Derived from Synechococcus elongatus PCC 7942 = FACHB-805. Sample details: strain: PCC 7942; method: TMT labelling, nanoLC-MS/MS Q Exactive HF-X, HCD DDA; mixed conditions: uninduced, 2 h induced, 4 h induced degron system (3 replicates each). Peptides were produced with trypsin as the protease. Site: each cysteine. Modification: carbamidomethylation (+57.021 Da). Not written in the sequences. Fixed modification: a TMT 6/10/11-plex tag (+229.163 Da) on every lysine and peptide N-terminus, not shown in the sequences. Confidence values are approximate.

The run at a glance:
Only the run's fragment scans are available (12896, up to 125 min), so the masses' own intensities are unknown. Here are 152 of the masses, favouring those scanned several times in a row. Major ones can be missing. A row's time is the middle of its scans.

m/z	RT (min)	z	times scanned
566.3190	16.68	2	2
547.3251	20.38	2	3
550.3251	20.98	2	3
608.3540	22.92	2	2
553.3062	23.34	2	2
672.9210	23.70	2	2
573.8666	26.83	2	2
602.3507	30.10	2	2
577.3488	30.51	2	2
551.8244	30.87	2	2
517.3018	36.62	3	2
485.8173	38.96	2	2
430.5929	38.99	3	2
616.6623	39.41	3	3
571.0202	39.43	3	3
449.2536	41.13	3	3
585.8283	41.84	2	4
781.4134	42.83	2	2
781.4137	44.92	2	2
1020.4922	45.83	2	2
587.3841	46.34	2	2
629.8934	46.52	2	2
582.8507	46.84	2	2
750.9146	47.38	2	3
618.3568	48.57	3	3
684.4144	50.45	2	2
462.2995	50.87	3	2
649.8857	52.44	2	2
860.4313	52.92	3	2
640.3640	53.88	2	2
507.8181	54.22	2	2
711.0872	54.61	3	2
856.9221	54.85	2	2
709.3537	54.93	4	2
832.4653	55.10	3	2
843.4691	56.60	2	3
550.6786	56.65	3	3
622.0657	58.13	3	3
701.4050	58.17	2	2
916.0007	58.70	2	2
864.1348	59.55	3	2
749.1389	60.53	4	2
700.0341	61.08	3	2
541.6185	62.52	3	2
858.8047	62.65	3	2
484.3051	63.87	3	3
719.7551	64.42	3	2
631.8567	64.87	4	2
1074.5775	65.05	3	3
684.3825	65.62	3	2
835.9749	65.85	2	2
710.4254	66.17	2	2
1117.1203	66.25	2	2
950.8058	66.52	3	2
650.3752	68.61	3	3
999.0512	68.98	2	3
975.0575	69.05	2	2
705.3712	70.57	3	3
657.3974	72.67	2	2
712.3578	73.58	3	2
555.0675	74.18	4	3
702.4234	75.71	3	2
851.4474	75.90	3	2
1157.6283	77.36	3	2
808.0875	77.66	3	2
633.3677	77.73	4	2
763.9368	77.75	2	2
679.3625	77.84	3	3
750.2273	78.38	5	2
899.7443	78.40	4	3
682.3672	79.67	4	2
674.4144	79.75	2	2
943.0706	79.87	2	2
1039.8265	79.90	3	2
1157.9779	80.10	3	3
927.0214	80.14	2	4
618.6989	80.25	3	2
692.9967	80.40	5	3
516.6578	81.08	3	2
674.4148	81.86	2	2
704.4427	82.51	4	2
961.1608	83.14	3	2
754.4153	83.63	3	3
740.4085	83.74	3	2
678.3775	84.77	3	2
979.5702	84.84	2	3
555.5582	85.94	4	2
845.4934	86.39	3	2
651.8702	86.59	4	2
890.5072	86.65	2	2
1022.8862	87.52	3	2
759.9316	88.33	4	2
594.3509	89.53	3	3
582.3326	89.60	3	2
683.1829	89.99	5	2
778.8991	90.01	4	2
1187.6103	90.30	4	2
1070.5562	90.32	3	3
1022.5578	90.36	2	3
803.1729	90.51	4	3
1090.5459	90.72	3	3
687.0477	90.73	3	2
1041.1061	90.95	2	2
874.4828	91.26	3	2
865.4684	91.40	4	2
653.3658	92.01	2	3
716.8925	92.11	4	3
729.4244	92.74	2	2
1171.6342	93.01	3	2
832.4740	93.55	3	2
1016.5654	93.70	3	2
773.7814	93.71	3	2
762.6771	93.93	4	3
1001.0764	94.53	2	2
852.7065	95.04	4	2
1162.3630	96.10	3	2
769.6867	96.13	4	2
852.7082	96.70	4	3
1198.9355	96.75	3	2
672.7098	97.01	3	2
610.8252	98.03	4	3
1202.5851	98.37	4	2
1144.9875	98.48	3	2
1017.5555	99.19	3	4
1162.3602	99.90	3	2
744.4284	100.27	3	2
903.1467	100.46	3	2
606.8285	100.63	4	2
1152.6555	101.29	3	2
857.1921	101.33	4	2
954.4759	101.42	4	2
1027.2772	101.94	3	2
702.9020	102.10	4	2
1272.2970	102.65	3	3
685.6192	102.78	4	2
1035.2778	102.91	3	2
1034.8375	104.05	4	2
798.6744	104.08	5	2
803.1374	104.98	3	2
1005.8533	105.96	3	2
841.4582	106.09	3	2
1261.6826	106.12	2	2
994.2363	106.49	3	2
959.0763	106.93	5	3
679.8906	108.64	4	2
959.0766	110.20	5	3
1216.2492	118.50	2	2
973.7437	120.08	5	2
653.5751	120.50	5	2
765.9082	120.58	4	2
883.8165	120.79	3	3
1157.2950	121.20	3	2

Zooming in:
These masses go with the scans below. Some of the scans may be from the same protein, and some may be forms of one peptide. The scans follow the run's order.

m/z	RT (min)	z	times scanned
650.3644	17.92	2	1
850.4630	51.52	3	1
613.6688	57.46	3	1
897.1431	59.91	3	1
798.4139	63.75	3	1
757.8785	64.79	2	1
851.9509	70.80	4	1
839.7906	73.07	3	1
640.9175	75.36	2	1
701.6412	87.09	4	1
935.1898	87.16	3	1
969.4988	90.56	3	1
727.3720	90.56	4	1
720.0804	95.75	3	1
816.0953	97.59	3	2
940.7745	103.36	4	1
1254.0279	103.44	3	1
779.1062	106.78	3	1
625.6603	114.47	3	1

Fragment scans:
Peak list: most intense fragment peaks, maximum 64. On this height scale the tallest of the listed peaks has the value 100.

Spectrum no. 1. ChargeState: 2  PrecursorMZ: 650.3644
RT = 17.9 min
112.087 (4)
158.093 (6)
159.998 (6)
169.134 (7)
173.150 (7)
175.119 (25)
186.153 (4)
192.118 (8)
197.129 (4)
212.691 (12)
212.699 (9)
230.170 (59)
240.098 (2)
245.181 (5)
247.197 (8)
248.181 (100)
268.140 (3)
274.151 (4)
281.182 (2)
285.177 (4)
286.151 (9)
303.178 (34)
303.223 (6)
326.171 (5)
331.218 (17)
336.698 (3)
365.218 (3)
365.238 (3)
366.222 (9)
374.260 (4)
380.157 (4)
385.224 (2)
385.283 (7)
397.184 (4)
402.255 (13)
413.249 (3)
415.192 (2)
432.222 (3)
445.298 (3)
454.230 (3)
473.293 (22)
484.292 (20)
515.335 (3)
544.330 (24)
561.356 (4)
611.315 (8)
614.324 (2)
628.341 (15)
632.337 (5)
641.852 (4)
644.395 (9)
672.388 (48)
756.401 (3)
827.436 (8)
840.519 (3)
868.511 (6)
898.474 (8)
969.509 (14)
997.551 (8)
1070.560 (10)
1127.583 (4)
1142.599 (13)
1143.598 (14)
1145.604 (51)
Assigned peaks:
intact tag	230.170
b5	672.388
y2	303.178
y1	175.119
b4	544.330
b3	473.293
b1	331.218
y5	628.341
y9	969.509
b2	402.255
y2-NH3	286.151
a5	644.395
y7	827.436
y8	898.474
b8	997.551
y5-NH3	611.315
PV-CO internal	169.134
a1	303.223
y1-NH3	158.093
b7	868.511
PVE internal	326.171
prec-NH3++	641.852
a2	374.260
PV internal	197.129
Imm-R-NH3	112.087
y6	756.401
a3	445.298
QPVE internal	454.230
a7	840.519
y3	432.222
y3-NH3	415.192
Candidates:
- TAAAQPVEQR (confidence 99%)

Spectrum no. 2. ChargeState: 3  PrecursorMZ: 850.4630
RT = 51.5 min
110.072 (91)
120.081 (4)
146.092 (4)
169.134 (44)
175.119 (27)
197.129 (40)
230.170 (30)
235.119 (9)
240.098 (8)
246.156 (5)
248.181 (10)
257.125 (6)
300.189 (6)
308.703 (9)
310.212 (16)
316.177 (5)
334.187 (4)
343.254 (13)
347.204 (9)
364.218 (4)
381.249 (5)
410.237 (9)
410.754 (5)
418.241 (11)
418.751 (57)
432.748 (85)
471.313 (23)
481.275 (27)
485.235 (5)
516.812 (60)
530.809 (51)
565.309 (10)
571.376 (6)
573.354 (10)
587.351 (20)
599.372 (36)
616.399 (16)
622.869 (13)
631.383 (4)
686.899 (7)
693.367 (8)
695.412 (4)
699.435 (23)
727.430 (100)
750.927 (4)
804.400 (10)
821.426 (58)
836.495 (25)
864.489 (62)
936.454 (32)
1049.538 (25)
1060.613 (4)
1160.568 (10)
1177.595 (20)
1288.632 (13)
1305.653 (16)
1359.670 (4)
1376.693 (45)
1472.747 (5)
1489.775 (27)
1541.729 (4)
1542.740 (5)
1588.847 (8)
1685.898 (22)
Assigned peaks:
b4	727.430
Imm-H	110.072
b5++	432.748
b5	864.489
y7	821.426
b7++	530.809
y12	1376.693
PV-CO internal	169.134
PV internal	197.129
b3	599.372
y8	936.454
intact tag	230.170
b6++	481.275
y13	1489.775
y1	175.119
y9	1049.538
a5	836.495
b2	471.313
a4	699.435
y15	1685.898
y10	1177.595
b8++	587.351
PVI internal	310.212
y11	1305.653
b1	343.254
b9++	622.869
y11-NH3	1288.632
y4	418.241
y5	565.309
y10-NH3	1160.568
y7-NH3	804.400
y3	347.204
HP internal	235.119
y6	693.367
y14	1588.847
b10++	686.899
a3	571.376
QQ internal	257.125
PVIA internal	381.249
QQLD internal	485.235
y13-NH3	1472.747
y2	246.156
Imm-F	120.081
y12-NH3	1359.670
HPV internal	334.187
b7	1060.613
b11++	750.927
Candidates:
- LQQQHPVIAQQLDQQFATAR (confidence 99%)

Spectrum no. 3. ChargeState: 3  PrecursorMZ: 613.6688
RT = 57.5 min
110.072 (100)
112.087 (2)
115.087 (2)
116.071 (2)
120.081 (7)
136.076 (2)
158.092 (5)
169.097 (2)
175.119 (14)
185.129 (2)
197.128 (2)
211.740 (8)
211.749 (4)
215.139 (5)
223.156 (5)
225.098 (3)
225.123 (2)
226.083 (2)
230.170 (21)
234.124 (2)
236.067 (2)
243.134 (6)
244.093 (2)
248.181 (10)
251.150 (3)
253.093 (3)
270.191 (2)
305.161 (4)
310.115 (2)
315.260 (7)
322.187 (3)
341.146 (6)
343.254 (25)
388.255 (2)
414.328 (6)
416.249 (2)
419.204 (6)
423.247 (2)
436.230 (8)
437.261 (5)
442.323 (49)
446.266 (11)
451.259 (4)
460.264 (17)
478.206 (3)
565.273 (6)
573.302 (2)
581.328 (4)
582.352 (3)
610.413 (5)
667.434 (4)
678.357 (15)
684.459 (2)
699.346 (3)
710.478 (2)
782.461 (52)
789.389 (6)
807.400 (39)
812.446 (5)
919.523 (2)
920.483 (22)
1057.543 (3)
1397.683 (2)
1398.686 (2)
Assigned peaks:
Imm-H	110.072
b6	782.461
b2	442.323
y6	807.400
b1	343.254
y7	920.483
intact tag	230.170
b7++	460.264
y5	678.357
y1	175.119
y3	436.230
Imm-F	120.081
a1	315.260
y4	565.273
PAGD internal	341.146
y3-NH3	419.204
IE internal	243.134
a2	414.328
y6-H2O	789.389
IE-CO internal	215.139
y1-NH3	158.092
b4	610.413
HI-CO internal	223.156
b5	667.434
b9++	581.328
y2-NH3	305.161
b7-H2O++	451.259
DH-CO internal	225.098
y2	322.187
DH internal	253.093
PAGDH internal	478.206
y8	1057.543
HI internal	251.150
y12++	699.346
Imm-R-NH3	112.087
EN internal	244.093
VP internal	197.128
GDH internal	310.115
y12 13C	1398.686
b7	919.523
PA internal	169.097
IE-H2O internal	225.123
y12	1397.683
EN-H2O internal	226.083
Candidates:
- LVPAGDHIEIENFR (confidence 99%)

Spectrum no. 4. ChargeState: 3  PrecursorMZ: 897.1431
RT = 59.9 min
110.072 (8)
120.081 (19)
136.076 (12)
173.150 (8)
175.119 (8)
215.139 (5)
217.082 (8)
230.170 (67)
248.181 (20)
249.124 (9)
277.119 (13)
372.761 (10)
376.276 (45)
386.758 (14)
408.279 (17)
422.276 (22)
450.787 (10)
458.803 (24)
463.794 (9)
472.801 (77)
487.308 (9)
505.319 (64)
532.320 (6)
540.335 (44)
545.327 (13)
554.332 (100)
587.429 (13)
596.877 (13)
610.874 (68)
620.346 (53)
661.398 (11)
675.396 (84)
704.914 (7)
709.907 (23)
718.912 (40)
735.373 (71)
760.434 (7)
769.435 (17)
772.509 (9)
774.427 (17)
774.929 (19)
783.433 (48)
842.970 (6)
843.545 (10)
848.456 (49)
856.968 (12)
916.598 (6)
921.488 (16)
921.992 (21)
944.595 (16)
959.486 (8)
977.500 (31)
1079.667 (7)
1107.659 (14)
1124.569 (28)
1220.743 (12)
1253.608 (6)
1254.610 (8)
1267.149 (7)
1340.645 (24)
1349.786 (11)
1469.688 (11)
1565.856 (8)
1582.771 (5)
Assigned peaks:
b6++	554.332
b8++	675.396
b5++	472.801
y4	735.373
b7++	610.874
intact tag	230.170
y2	505.319
y3	620.346
y5	848.456
b10++	783.433
y1	376.276
b9++	718.912
y6	977.500
y7	1124.569
y9	1340.645
b9-H2O++	709.907
b4++	422.276
b12++ 13C	921.992
Imm-F	120.081
b10-H2O++ 13C	774.929
b10-H2O++	774.427
b12++	921.488
b5	944.595
b6	1107.659
b3++	386.758
b1	587.429
b6-H2O++	545.327
EF internal	277.119
b11++	856.968
b7	1220.743
Imm-Y	136.076
b8	1349.786
y10	1469.688
b4	843.545
y2-H2O	487.308
b3	772.509
EF-CO internal	249.124
b5-H2O++	463.794
y8 13C	1254.610
ES internal	217.082
y6-H2O	959.486
b10	1565.856
a6	1079.667
y8	1253.608
a5	916.598
y11	1582.771
Candidates:
- KGQATYLESEFEIDDEK (confidence 99%)

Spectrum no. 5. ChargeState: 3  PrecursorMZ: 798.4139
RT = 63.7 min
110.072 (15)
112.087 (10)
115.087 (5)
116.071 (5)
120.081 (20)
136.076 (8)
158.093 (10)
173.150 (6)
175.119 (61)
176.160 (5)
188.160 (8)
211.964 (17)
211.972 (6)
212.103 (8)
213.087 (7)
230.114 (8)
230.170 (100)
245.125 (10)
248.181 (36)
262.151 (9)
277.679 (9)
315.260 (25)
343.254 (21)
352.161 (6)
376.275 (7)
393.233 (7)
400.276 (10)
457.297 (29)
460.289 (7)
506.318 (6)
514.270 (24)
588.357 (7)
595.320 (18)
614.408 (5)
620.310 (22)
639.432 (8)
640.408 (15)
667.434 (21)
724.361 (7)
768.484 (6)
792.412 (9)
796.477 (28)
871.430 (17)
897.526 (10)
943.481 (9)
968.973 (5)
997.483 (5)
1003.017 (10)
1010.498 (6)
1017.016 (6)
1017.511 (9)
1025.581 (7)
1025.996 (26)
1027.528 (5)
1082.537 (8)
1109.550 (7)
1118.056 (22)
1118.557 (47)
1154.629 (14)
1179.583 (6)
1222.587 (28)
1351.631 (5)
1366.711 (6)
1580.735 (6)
Assigned peaks:
intact tag	230.170
y1	175.119
b3	457.297
b6	796.477
y10-NH3	1222.587
y18++	1025.996
a1	315.260
y8++	514.270
y10++	620.310
b1	343.254
b5	667.434
Imm-F	120.081
y5	595.320
y7	871.430
b9	1154.629
y1-NH3	158.093
b2	400.276
Imm-R-NH3	112.087
y2-NH3	245.125
b7	897.526
b16++ 13C	1017.511
prec-H2O+++	792.412
y2	262.151
b15++	943.481
TQ internal	230.114
GGP internal	212.103
PD internal	213.087
b8	1025.581
y6	724.361
a6	768.484
b16++	1017.016
y8-NH3	1010.498
b11	1366.711
y13-NH3	1580.735
y11-NH3	1351.631
y17++	997.483
y8	1027.528
y16++	968.973
Candidates:
- IGGPLETQEPDRFESFVSR (confidence 99%)

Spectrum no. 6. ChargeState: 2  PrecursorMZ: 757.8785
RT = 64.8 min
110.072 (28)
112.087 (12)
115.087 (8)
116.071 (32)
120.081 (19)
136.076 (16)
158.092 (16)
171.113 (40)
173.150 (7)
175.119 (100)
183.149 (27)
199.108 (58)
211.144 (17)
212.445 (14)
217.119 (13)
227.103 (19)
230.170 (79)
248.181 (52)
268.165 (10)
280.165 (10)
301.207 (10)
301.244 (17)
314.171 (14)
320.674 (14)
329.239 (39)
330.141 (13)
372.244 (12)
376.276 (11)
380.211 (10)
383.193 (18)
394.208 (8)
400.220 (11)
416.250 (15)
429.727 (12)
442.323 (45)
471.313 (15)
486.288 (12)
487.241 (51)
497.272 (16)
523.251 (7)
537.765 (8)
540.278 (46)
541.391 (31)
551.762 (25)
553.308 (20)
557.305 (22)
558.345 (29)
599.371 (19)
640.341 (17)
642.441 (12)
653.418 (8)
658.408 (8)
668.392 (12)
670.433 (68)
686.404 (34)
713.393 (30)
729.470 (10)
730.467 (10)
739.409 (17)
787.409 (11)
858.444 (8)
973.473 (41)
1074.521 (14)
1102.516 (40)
Assigned peaks:
intact tag	230.170
y2-H2O	199.108
b6++	487.241
b6	973.473
b7	1102.516
y1	116.071
Imm-H	110.072
b7++	551.762
b2	553.308
Imm-F	120.081
b3	640.341
b1	416.250
a7	1074.521
y3	314.171
y2	217.119
b5++	429.727
b4	787.409
b5	858.444
Candidates:
- WHSFADEVPTP (confidence 99%)

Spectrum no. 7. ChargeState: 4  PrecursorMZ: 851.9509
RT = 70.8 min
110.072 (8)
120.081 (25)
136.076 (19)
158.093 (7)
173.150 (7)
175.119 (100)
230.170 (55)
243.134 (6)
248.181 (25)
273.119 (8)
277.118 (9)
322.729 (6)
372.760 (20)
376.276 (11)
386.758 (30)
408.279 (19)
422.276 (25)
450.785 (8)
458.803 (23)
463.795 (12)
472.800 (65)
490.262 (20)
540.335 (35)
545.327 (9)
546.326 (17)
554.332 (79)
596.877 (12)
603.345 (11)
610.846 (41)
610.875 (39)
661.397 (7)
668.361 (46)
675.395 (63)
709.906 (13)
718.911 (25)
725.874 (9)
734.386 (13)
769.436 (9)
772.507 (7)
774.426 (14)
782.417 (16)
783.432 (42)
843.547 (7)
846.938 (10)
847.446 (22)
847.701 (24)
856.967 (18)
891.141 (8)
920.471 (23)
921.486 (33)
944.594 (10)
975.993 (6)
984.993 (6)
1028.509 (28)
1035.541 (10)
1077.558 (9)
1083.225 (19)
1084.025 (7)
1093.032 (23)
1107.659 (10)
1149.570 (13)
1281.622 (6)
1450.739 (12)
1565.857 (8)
Compared with scan 4, the neutral mass is about 715.37 Da heavier. Shared peaks include that scan's b6++, b7++, b8++, b9++, b10, b10++, b11++ and b12++. Moved by the same mass: that scan's y4 to 1450.739 (y10 here).
Assigned peaks:
y1	175.119
b6++	554.332
b5++	472.800
b8++	675.395
intact tag	230.170
y9++	668.361
b10++	783.432
y8++	610.846
b7++	610.875
b12++	921.486
b3++	386.758
y15++	1028.509
b9++	718.911
b4++	422.276
Imm-F	120.081
prec-NH3++++	847.701
y16++	1093.032
y13++	920.471
prec-H2O++++	847.446
y4	490.262
Imm-Y	136.076
b11++	856.967
y7++	546.326
y11++	782.417
b10-H2O++	774.426
y17++	1149.570
y6	734.386
b9-H2O++	709.906
y10	1450.739
b5-H2O++	463.795
y5	603.345
b5	944.594
y12++	846.938
b14++	1035.541
b6	1107.659
b6-H2O++	545.327
y10++	725.874
EF internal	277.118
b22+++	1077.558
y2-NH3	273.119
b17+++	891.141
b10	1565.857
b3	772.507
y1-NH3	158.093
b4	843.547
y16-H2O++	1084.025
LE internal	243.134
y14++	984.993
b2++	322.729
y14-H2O++	975.993
y19++	1281.622
Candidates:
- KGQATYLESEFEIDDEKMISLDR (confidence 99%)

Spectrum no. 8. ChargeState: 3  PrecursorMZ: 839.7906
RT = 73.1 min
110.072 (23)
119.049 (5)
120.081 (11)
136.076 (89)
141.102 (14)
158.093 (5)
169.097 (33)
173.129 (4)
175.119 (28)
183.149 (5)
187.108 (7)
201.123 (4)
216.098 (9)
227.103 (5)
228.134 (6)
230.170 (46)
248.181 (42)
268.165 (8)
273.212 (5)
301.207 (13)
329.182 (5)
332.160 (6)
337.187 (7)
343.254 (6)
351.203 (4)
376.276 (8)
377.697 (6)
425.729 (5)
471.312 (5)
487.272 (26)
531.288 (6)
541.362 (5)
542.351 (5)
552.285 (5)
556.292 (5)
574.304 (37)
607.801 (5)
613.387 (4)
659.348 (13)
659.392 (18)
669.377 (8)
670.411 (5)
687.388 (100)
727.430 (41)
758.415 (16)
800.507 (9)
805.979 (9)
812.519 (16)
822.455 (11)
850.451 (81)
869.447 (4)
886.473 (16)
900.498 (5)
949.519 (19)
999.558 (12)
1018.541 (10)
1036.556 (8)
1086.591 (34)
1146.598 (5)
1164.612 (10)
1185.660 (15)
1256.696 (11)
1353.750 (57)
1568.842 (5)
Assigned peaks:
b5	687.388
Imm-Y	136.076
b6	850.451
y12	1353.750
intact tag	230.170
b4	574.304
y9	1086.591
PA internal	169.097
y1	175.119
b3	487.272
b7	949.519
a5	659.392
y6	758.415
y7	886.473
y10	1185.660
PA-CO internal	141.102
b1	301.207
y5	659.348
y8	999.558
y11	1256.696
a6	822.455
b8-H2O	1018.541
b9	1164.612
SQ internal	216.098
PAV internal	268.165
b8	1036.556
b5-H2O	669.377
VS internal	187.108
y4	531.288
QV internal	228.134
b9-H2O	1146.598
y1-NH3	158.093
a1	273.212
SLQ internal	329.182
y14	1568.842
b4-H2O	556.292
SL internal	201.123
SL-CO internal	173.129
y7-NH3	869.447
Candidates:
- AADSLYVSQPAVSLQVQNLER (confidence 99%)

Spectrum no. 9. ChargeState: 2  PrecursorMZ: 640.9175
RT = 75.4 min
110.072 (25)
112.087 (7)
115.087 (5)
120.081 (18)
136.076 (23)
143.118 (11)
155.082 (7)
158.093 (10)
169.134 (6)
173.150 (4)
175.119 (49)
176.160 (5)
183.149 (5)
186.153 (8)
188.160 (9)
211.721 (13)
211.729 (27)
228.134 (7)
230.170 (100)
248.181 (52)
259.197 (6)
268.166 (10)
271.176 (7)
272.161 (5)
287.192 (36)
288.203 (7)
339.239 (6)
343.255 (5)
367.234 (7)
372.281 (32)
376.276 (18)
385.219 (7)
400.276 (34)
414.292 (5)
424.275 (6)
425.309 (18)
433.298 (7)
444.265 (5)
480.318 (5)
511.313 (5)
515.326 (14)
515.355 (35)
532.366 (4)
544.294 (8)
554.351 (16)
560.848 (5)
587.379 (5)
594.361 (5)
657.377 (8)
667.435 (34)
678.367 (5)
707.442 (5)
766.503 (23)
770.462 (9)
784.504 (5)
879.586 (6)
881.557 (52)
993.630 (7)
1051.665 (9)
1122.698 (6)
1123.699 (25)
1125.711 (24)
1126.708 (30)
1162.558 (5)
Assigned peaks:
intact tag	230.170
y8	881.557
y1	175.119
b1	287.192
b2	400.276
b5	667.435
a2	372.281
b6	766.503
b4	554.351
y4	515.326
LPG internal	268.166
y1-NH3	158.093
y2-NH3	271.176
PGLV internal	367.234
y3-NH3	385.219
Imm-R-NH3	112.087
y2	288.203
b8	993.630
b7	879.586
a1	259.197
PGLVL internal	480.318
PGLVLN internal	594.361
y7	784.504
Candidates:
- GLPGLVLNLR (confidence 99%)

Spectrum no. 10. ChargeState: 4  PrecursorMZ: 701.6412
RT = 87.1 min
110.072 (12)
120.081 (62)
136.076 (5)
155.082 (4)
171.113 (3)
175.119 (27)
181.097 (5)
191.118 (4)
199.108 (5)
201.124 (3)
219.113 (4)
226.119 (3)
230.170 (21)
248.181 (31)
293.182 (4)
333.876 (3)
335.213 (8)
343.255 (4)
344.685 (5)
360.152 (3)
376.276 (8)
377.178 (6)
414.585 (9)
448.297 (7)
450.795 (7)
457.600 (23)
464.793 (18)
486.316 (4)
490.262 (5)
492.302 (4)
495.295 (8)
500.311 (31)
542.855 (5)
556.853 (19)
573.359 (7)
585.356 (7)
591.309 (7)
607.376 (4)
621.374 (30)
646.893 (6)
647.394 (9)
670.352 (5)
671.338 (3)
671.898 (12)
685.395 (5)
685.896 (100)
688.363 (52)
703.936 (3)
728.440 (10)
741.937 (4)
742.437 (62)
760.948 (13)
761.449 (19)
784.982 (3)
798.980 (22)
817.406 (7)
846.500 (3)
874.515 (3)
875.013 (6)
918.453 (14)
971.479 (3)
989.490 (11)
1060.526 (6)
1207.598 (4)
Assigned peaks:
b8++	685.896
Imm-F	120.081
b9++	742.437
y6	688.363
b5++	500.311
b7++	621.374
y1	175.119
b8+++	457.600
b10++	798.980
intact tag	230.170
b6++	556.853
b4++	464.793
y8	918.453
Imm-H	110.072
y9	989.490
b7+++	414.585
b9+++	495.295
y5	591.309
y7	817.406
y10	1060.526
y3	377.178
y4	490.262
PT internal	199.108
y6++	344.685
y6-H2O	670.352
PT-H2O internal	181.097
FA internal	219.113
y11	1207.598
FA-CO internal	191.118
PT-CO internal	171.113
b5+++	333.876
y6-NH3	671.338
LS internal	201.124
y9-H2O	971.479
y3-NH3	360.152
Candidates:
- KGFHAIEELLFAATEPTLSDR (confidence 99%)

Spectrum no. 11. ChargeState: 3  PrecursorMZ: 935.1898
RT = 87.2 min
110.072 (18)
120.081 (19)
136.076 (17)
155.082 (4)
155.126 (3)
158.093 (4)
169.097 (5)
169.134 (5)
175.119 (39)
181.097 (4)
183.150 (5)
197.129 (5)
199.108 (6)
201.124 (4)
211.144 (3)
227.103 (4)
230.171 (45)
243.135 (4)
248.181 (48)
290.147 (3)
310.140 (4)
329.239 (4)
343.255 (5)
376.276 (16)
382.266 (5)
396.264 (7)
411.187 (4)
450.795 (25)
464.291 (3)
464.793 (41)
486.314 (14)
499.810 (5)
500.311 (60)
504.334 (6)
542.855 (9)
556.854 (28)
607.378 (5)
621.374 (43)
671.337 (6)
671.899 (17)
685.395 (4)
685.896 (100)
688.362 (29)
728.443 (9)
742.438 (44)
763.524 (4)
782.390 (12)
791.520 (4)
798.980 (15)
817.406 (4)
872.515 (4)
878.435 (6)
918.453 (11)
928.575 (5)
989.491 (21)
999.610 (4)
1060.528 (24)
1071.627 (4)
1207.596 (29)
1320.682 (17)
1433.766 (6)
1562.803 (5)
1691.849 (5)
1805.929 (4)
The same neutral mass as scan 10, in a different charge state and at about the same time. The peaks in common include that scan's b10++, y1, y6, y7, y8, y9, y10 and y11.
Assigned peaks:
b8++	685.896
b5++	500.311
intact tag	230.171
b9++	742.438
b7++	621.374
b4++	464.793
y1	175.119
y11	1207.596
y6	688.362
b6++	556.854
y10	1060.528
y9	989.491
Imm-F	120.081
Imm-H	110.072
y12	1320.682
b10++	798.980
y8	918.453
b3++	396.264
y13	1433.766
y6-NH3	671.337
PT internal	199.108
y15	1691.849
b4	928.575
y14	1562.803
EP internal	227.103
y1-NH3	158.093
y7	817.406
b3	791.520
PT-H2O internal	181.097
IE internal	243.135
a3	763.524
LS internal	201.124
b11++	872.515
b5	999.610
y2	290.147
Candidates:
- KGFHAIEELLFAATEPTLSDR (confidence 99%)

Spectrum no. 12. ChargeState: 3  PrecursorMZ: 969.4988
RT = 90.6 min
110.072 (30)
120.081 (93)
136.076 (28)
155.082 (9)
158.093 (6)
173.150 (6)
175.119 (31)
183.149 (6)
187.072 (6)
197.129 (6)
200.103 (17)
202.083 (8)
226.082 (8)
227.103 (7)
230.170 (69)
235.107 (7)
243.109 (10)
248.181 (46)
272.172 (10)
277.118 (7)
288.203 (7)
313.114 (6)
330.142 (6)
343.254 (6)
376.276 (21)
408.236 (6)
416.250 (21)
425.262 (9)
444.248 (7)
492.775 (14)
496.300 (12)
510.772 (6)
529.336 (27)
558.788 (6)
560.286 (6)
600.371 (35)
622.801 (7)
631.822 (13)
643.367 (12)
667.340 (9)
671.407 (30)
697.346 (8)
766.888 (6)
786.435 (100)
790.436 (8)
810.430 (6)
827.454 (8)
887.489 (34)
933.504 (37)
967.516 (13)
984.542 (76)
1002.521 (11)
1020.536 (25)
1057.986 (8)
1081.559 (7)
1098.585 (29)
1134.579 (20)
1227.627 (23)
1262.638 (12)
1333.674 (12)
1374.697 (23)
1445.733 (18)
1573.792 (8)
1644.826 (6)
Assigned peaks:
b5	786.435
Imm-F	120.081
y8	984.542
intact tag	230.170
b6	933.504
b3	600.371
y7	887.489
y1	175.119
b4	671.407
Imm-H	110.072
y9	1098.585
b2	529.336
b7	1020.536
y11	1374.697
y10	1227.627
b1	416.250
b8	1134.579
y12	1445.733
QA internal	200.103
y8++	492.775
y8-NH3	967.516
b9	1262.638
b10	1333.674
y5	643.367
y4	496.300
b7-H2O	1002.521
NQ internal	243.109
y3	425.262
SN internal	202.083
y6	790.436
y13	1573.792
PPFFAH internal	697.346
y7++	444.248
FE internal	277.118
FS internal	235.107
y2	288.203
y9-NH3	1081.559
y14	1644.826
PPFFA internal	560.286
y3-NH3	408.236
AD internal	187.072
y1-NH3	158.093
SNQ internal	330.142
Candidates:
- WLAADFSNQAQAFENPPFFAHIR (confidence 90%)

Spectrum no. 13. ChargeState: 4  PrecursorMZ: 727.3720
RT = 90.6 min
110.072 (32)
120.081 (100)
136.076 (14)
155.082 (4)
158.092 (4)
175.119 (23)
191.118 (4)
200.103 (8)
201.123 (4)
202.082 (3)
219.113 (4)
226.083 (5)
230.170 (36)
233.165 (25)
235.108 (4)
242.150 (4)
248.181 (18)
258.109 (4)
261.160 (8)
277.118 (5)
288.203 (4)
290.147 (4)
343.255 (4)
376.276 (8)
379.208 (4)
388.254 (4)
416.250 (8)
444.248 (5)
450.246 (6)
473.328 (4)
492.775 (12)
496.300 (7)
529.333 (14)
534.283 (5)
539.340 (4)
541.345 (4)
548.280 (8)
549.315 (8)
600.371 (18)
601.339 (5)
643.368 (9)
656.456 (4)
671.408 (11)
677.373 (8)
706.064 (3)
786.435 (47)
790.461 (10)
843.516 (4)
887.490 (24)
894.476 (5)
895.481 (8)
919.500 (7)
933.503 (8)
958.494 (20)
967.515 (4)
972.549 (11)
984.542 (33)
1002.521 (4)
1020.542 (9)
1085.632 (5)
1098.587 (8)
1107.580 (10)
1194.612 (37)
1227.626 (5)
Same neutral mass as scan 12, at another charge and at about the same time. The peaks in common include scan 12's y4, y5, y7, y7++, y8, y8++, y9 and y10.
Assigned peaks:
Imm-F	120.081
b5	786.435
intact tag	230.170
y8	984.542
Imm-H	110.072
y7	887.490
y1	175.119
b3	600.371
b2	529.333
y8++	492.775
b4	671.408
y5	643.368
b7	1020.542
b1	416.250
b6	933.503
QA internal	200.103
y9	1098.587
y4	496.300
y7++	444.248
y10	1227.626
FE internal	277.118
y1-NH3	158.092
b7-H2O	1002.521
y2	288.203
AF-CO internal	191.118
AAD internal	258.109
y8-NH3	967.515
a1	388.254
FS internal	235.108
AF internal	219.113
SN internal	202.082
Candidates:
- WLAADFSNQAQAFENPPFFAHIR (confidence 99%)

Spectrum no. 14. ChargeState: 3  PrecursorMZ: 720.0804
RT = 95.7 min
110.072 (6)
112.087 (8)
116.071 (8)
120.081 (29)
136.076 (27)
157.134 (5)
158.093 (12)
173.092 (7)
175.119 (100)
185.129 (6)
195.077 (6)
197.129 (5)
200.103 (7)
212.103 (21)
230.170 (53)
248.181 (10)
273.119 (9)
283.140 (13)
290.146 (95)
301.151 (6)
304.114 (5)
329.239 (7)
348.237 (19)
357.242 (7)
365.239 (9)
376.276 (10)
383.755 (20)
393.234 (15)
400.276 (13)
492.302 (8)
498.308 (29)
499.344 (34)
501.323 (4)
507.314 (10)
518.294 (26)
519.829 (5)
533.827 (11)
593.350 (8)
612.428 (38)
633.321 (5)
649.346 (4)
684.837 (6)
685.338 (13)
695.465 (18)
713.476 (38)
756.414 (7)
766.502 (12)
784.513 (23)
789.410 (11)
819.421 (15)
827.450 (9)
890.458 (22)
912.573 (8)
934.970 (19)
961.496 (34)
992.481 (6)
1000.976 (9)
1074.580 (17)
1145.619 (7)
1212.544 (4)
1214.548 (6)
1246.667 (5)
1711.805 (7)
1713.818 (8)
Assigned peaks:
y1	175.119
intact tag	230.170
b4	612.428
b5	713.476
y9	961.496
b3	499.344
y4	518.294
b6	784.513
y8	890.458
b5-H2O	695.465
y10	1074.580
y7	819.421
b2	400.276
TAQ-H2O internal	283.140
y1-NH3	158.093
b6-H2O	766.502
b7	912.573
Imm-R-NH3	112.087
b1	329.239
y11	1145.619
AQ internal	200.103
TA internal	173.092
AI internal	185.129
TAQ internal	301.151
y5	633.321
AI-CO internal	157.134
y12	1246.667
SDT internal	304.114
Candidates:
- VAVLTAQTAIAAVSDTLER (confidence 99%)

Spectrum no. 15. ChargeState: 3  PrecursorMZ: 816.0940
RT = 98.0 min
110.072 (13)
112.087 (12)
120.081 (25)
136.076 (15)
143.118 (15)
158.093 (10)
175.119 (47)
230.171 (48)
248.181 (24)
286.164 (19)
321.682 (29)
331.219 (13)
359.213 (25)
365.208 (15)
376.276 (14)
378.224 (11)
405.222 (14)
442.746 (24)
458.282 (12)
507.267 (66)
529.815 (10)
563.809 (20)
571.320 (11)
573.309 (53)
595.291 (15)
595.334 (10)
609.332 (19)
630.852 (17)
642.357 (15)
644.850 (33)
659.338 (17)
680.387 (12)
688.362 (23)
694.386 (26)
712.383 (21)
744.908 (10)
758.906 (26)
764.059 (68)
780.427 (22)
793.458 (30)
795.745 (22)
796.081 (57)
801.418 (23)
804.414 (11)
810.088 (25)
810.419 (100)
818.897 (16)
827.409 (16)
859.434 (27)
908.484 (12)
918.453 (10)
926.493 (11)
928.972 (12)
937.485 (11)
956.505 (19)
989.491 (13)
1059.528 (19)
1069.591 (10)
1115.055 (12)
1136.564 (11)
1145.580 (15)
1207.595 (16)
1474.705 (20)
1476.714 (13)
Compared with scan 10, this peptide measures about 357.28 Da lighter. Recurring here: scan 10's y1, y6, y8, y9 and y11. Shifted by that mass, divided by the ion's charge: scan 10's b5++ to 321.682 (b4++ here), b6++ to 378.224 (b5++ here), b7++ to 442.746 (b6++ here), b8++ to 507.267 (b7++ here), b9++ to 563.809 (b8++ here).
Assigned peaks:
prec-NH3+++	810.419
b7++	507.267
intact tag	230.171
y1	175.119
b4++	321.682
prec-H2O+++	810.088
Imm-F	120.081
b6++	442.746
y6	688.362
b8++	563.809
b3++	286.164
y11	1207.595
y11-H2O++	595.291
b4	642.357
Imm-H	110.072
y9	989.491
Imm-R-NH3	112.087
b5++	378.224
b3	571.320
y8	918.453
y1-NH3	158.093
Candidates:
- GFHAIEELLFAATEPTLSDR (confidence 98%)

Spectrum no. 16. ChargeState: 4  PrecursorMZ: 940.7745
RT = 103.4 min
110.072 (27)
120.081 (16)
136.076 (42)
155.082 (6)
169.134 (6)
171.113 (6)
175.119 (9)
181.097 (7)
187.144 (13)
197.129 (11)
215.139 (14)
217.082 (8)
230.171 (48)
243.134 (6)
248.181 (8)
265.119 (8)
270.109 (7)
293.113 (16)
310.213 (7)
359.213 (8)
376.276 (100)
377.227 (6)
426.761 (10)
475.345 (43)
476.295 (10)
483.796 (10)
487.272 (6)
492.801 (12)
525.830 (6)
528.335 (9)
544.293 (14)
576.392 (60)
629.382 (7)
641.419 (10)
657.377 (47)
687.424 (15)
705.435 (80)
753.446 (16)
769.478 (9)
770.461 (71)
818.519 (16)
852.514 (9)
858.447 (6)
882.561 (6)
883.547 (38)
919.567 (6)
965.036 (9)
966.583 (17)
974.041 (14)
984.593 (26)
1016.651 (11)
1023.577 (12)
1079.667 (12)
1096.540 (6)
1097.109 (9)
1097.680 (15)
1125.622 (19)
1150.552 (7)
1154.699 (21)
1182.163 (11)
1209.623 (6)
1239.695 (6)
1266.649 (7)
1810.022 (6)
Assigned peaks:
y1	376.276
y4	705.435
b5	770.461
y3	576.392
intact tag	230.171
b4	657.377
y2	475.345
Imm-Y	136.076
b6	883.547
Imm-H	110.072
b7	984.593
b9	1154.699
b19++	1125.622
b7-H2O	966.583
Imm-F	120.081
y5	818.519
YE internal	293.113
b8	1097.680
y4-H2O	687.424
IT internal	215.139
b16++	974.041
b3	544.293
IT-CO internal	187.144
b17++	1023.577
b8-H2O	1079.667
b20++	1182.163
IT-H2O internal	197.129
b18++	1097.109
b16-H2O++	965.036
b1	359.213
YE-CO internal	265.119
DT internal	217.082
a4	629.382
y6	919.567
GP internal	155.082
IE internal	243.134
GL internal	171.113
b15	1810.022
b2	487.272
Candidates:
- EQGLLITLGPTQDLTHVFGIYEADTIETVK (confidence 99%)

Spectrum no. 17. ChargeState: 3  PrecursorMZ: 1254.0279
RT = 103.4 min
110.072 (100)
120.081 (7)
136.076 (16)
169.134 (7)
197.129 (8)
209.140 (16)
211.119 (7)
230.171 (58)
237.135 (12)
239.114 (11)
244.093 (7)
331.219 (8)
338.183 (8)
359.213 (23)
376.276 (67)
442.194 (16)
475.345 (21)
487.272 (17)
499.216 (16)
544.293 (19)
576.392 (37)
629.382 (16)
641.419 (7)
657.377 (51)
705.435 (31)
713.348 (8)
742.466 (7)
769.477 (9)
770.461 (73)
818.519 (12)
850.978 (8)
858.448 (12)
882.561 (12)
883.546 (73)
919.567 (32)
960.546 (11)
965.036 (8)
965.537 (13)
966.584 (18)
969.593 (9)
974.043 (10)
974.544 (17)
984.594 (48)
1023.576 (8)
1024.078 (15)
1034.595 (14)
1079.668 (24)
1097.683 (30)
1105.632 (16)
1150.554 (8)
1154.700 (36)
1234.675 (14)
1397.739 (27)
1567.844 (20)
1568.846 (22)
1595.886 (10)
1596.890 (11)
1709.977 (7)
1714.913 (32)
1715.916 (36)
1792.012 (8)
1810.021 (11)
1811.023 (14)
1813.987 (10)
The same neutral mass as scan 16, at another charge and at about the same time. Recurring here: scan 16's b16++, b17++, y1, y2, y3, y4, y5 and y6.
Assigned peaks:
Imm-H	110.072
b6	883.546
b5	770.461
y1	376.276
intact tag	230.171
b4	657.377
b7	984.594
y3	576.392
y13 13C	1715.916
b9	1154.700
y6	919.567
y13	1714.913
y4	705.435
b8	1097.683
y10	1397.739
b8-H2O	1079.668
b1	359.213
y12 13C	1568.846
y2	475.345
y12	1567.844
b3	544.293
b7-H2O	966.584
b2	487.272
b16++ 13C	974.544
Imm-Y	136.076
PTQD internal	442.194
HV-CO internal	209.140
y8	1105.632
a4	629.382
b17++ 13C	1024.078
y7	1034.595
b15 13C	1811.023
y9	1234.675
b16-NH3++	965.537
y5	818.519
HV internal	237.135
b13 13C	1596.890
b15	1810.021
TH internal	239.114
b13	1595.886
b16++	974.043
y14	1813.987
a1	331.219
b16-H2O++	965.036
b15-H2O	1792.012
THV internal	338.183
b17++	1023.576
Imm-F	120.081
a5	742.466
QD internal	244.093
TH-CO internal	211.119
Candidates:
- EQGLLITLGPTQDLTHVFGIYEADTIETVK (confidence 99%)

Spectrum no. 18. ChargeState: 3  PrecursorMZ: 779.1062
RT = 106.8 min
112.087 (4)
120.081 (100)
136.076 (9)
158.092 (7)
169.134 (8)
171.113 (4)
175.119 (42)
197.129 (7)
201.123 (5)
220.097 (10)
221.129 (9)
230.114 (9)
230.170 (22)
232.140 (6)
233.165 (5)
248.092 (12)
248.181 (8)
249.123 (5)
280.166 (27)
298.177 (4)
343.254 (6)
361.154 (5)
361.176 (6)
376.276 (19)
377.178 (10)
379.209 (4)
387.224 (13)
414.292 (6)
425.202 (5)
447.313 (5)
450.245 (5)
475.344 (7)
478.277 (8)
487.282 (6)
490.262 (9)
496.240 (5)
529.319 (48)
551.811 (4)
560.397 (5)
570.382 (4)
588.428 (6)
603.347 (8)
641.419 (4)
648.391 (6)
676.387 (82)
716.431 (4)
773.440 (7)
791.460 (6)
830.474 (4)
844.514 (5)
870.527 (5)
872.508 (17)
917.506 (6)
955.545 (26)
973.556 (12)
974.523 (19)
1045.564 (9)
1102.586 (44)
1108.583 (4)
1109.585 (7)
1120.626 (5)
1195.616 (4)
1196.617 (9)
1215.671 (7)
Assigned peaks:
Imm-F	120.081
b4	676.387
b3	529.319
y11	1102.586
y1	175.119
PVT-H2O internal	280.166
b7-H2O	955.545
intact tag	230.170
y9	974.523
b6	872.508
b7	973.556
y3	377.178
y4	490.262
y10	1045.564
TF-CO internal	221.129
y5	603.347
PV-CO internal	169.134
y12	1215.671
PV internal	197.129
b5	773.440
y1-NH3	158.092
b1	343.254
y8	917.506
a4	648.391
b2	414.292
a6	844.514
b8	1120.626
VT internal	201.123
TF internal	249.123
PVT internal	298.177
y7	830.474
y6	716.431
Imm-R-NH3	112.087
LG internal	171.113
Candidates:
- LADFPVTFLGAGSNLLISDR (confidence 99%)

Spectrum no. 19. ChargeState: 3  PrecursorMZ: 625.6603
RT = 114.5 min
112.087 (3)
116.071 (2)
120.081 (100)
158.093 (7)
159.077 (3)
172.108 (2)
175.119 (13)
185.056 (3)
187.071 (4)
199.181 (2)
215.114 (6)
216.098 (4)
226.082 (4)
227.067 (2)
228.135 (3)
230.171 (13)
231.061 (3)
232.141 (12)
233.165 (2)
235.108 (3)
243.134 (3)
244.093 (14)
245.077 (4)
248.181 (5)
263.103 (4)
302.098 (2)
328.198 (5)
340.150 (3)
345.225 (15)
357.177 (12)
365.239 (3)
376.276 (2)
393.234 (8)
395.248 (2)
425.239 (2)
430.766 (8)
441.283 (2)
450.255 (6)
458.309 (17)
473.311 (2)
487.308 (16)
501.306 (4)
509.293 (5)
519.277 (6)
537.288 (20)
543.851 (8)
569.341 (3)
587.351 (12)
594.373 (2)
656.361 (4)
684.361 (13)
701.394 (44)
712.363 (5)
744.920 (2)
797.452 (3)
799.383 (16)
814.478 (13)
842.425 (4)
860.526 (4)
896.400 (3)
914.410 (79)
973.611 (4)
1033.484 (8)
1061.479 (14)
Assigned peaks:
Imm-F	120.081
b6	914.410
y6	701.394
b3	537.288
y4	458.309
b5	799.383
y3	345.225
NE internal	244.093
b7	1061.479
y7	814.478
y1	175.119
intact tag	230.171
b4	684.361
INE internal	357.177
y5	587.351
y2	232.141
a7	1033.484
b1	393.234
y1-NH3	158.093
y2-NH3	215.114
b2	450.255
b3-H2O	519.277
a3	509.293
y3-NH3	328.198
a4	656.361
FD internal	263.103
NE-CO internal	216.098
NE-H2O internal	226.082
a1	365.239
y7-NH3	797.452
SF internal	235.108
IN internal	228.135
y5-H2O	569.341
b6-H2O	896.400
DD internal	231.061
EL internal	243.134
Imm-R-NH3	112.087
y4-NH3	441.283
Candidates:
- YGSFDDFINELLGR (confidence 90%)

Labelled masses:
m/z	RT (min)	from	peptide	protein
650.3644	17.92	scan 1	TAAAQPVEQR	irpA
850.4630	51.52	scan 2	LQQQHPVIAQQLDQQFATAR	irpA
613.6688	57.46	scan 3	LVPAGDHIEIENFR	cpcT
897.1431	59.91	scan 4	KGQATYLESEFEIDDEK	cpcT
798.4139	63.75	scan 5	IGGPLETQEPDRFESFVSR	irpA
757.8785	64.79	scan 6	WHSFADEVPTP	cpcT
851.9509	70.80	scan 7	KGQATYLESEFEIDDEKMISLDR	cpcT
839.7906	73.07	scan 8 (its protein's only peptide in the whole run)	AADSLYVSQPAVSLQVQNLER	rbcR (rests on one peptide)
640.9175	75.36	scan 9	GLPGLVLNLR	murB
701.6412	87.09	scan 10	KGFHAIEELLFAATEPTLSDR	irpA
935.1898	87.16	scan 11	KGFHAIEELLFAATEPTLSDR	irpA
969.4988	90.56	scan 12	WLAADFSNQAQAFENPPFFAHIR	cpcT
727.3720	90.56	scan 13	WLAADFSNQAQAFENPPFFAHIR	cpcT
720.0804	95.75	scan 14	VAVLTAQTAIAAVSDTLER	irpA
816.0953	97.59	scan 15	GFHAIEELLFAATEPTLSDR	irpA
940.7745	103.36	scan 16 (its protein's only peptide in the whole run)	EQGLLITLGPTQDLTHVFGIYEADTIETVK	YCII-related domain-containing protein (Q31QU3) (rests on one peptide)
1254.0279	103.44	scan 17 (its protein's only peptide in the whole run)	EQGLLITLGPTQDLTHVFGIYEADTIETVK	YCII-related domain-containing protein (Q31QU3) (rests on one peptide)
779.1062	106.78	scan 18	LADFPVTFLGAGSNLLISDR	murB
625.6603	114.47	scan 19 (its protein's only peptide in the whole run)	YGSFDDFINELLGR	Heat shock protein DnaJ-like (Q31MA0) (rests on one peptide)

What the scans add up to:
- Scans 1, 2, 5, 10, 11, 14 and 15: 6 peptides of Iron-regulated protein A (irpA, P12608). These scans cover residues 135-144, 149-169, 239-257, 291-310 and 331-349 of its 356 residues.
- Scans 3, 4, 6, 7, 12 and 13: 5 peptides of Chromophore lyase CpcT/CpeT (cpcT, A0A0H3K745). These scans cover residues 13-35, 72-85, 142-164 and 187-197 of its 197 residues.
- Scans 9 and 18: 2 peptides of UDP-N-acetylenolpyruvoylglucosamine reductase (murB, P95837). These scans cover residues 50-79 of its 301 residues.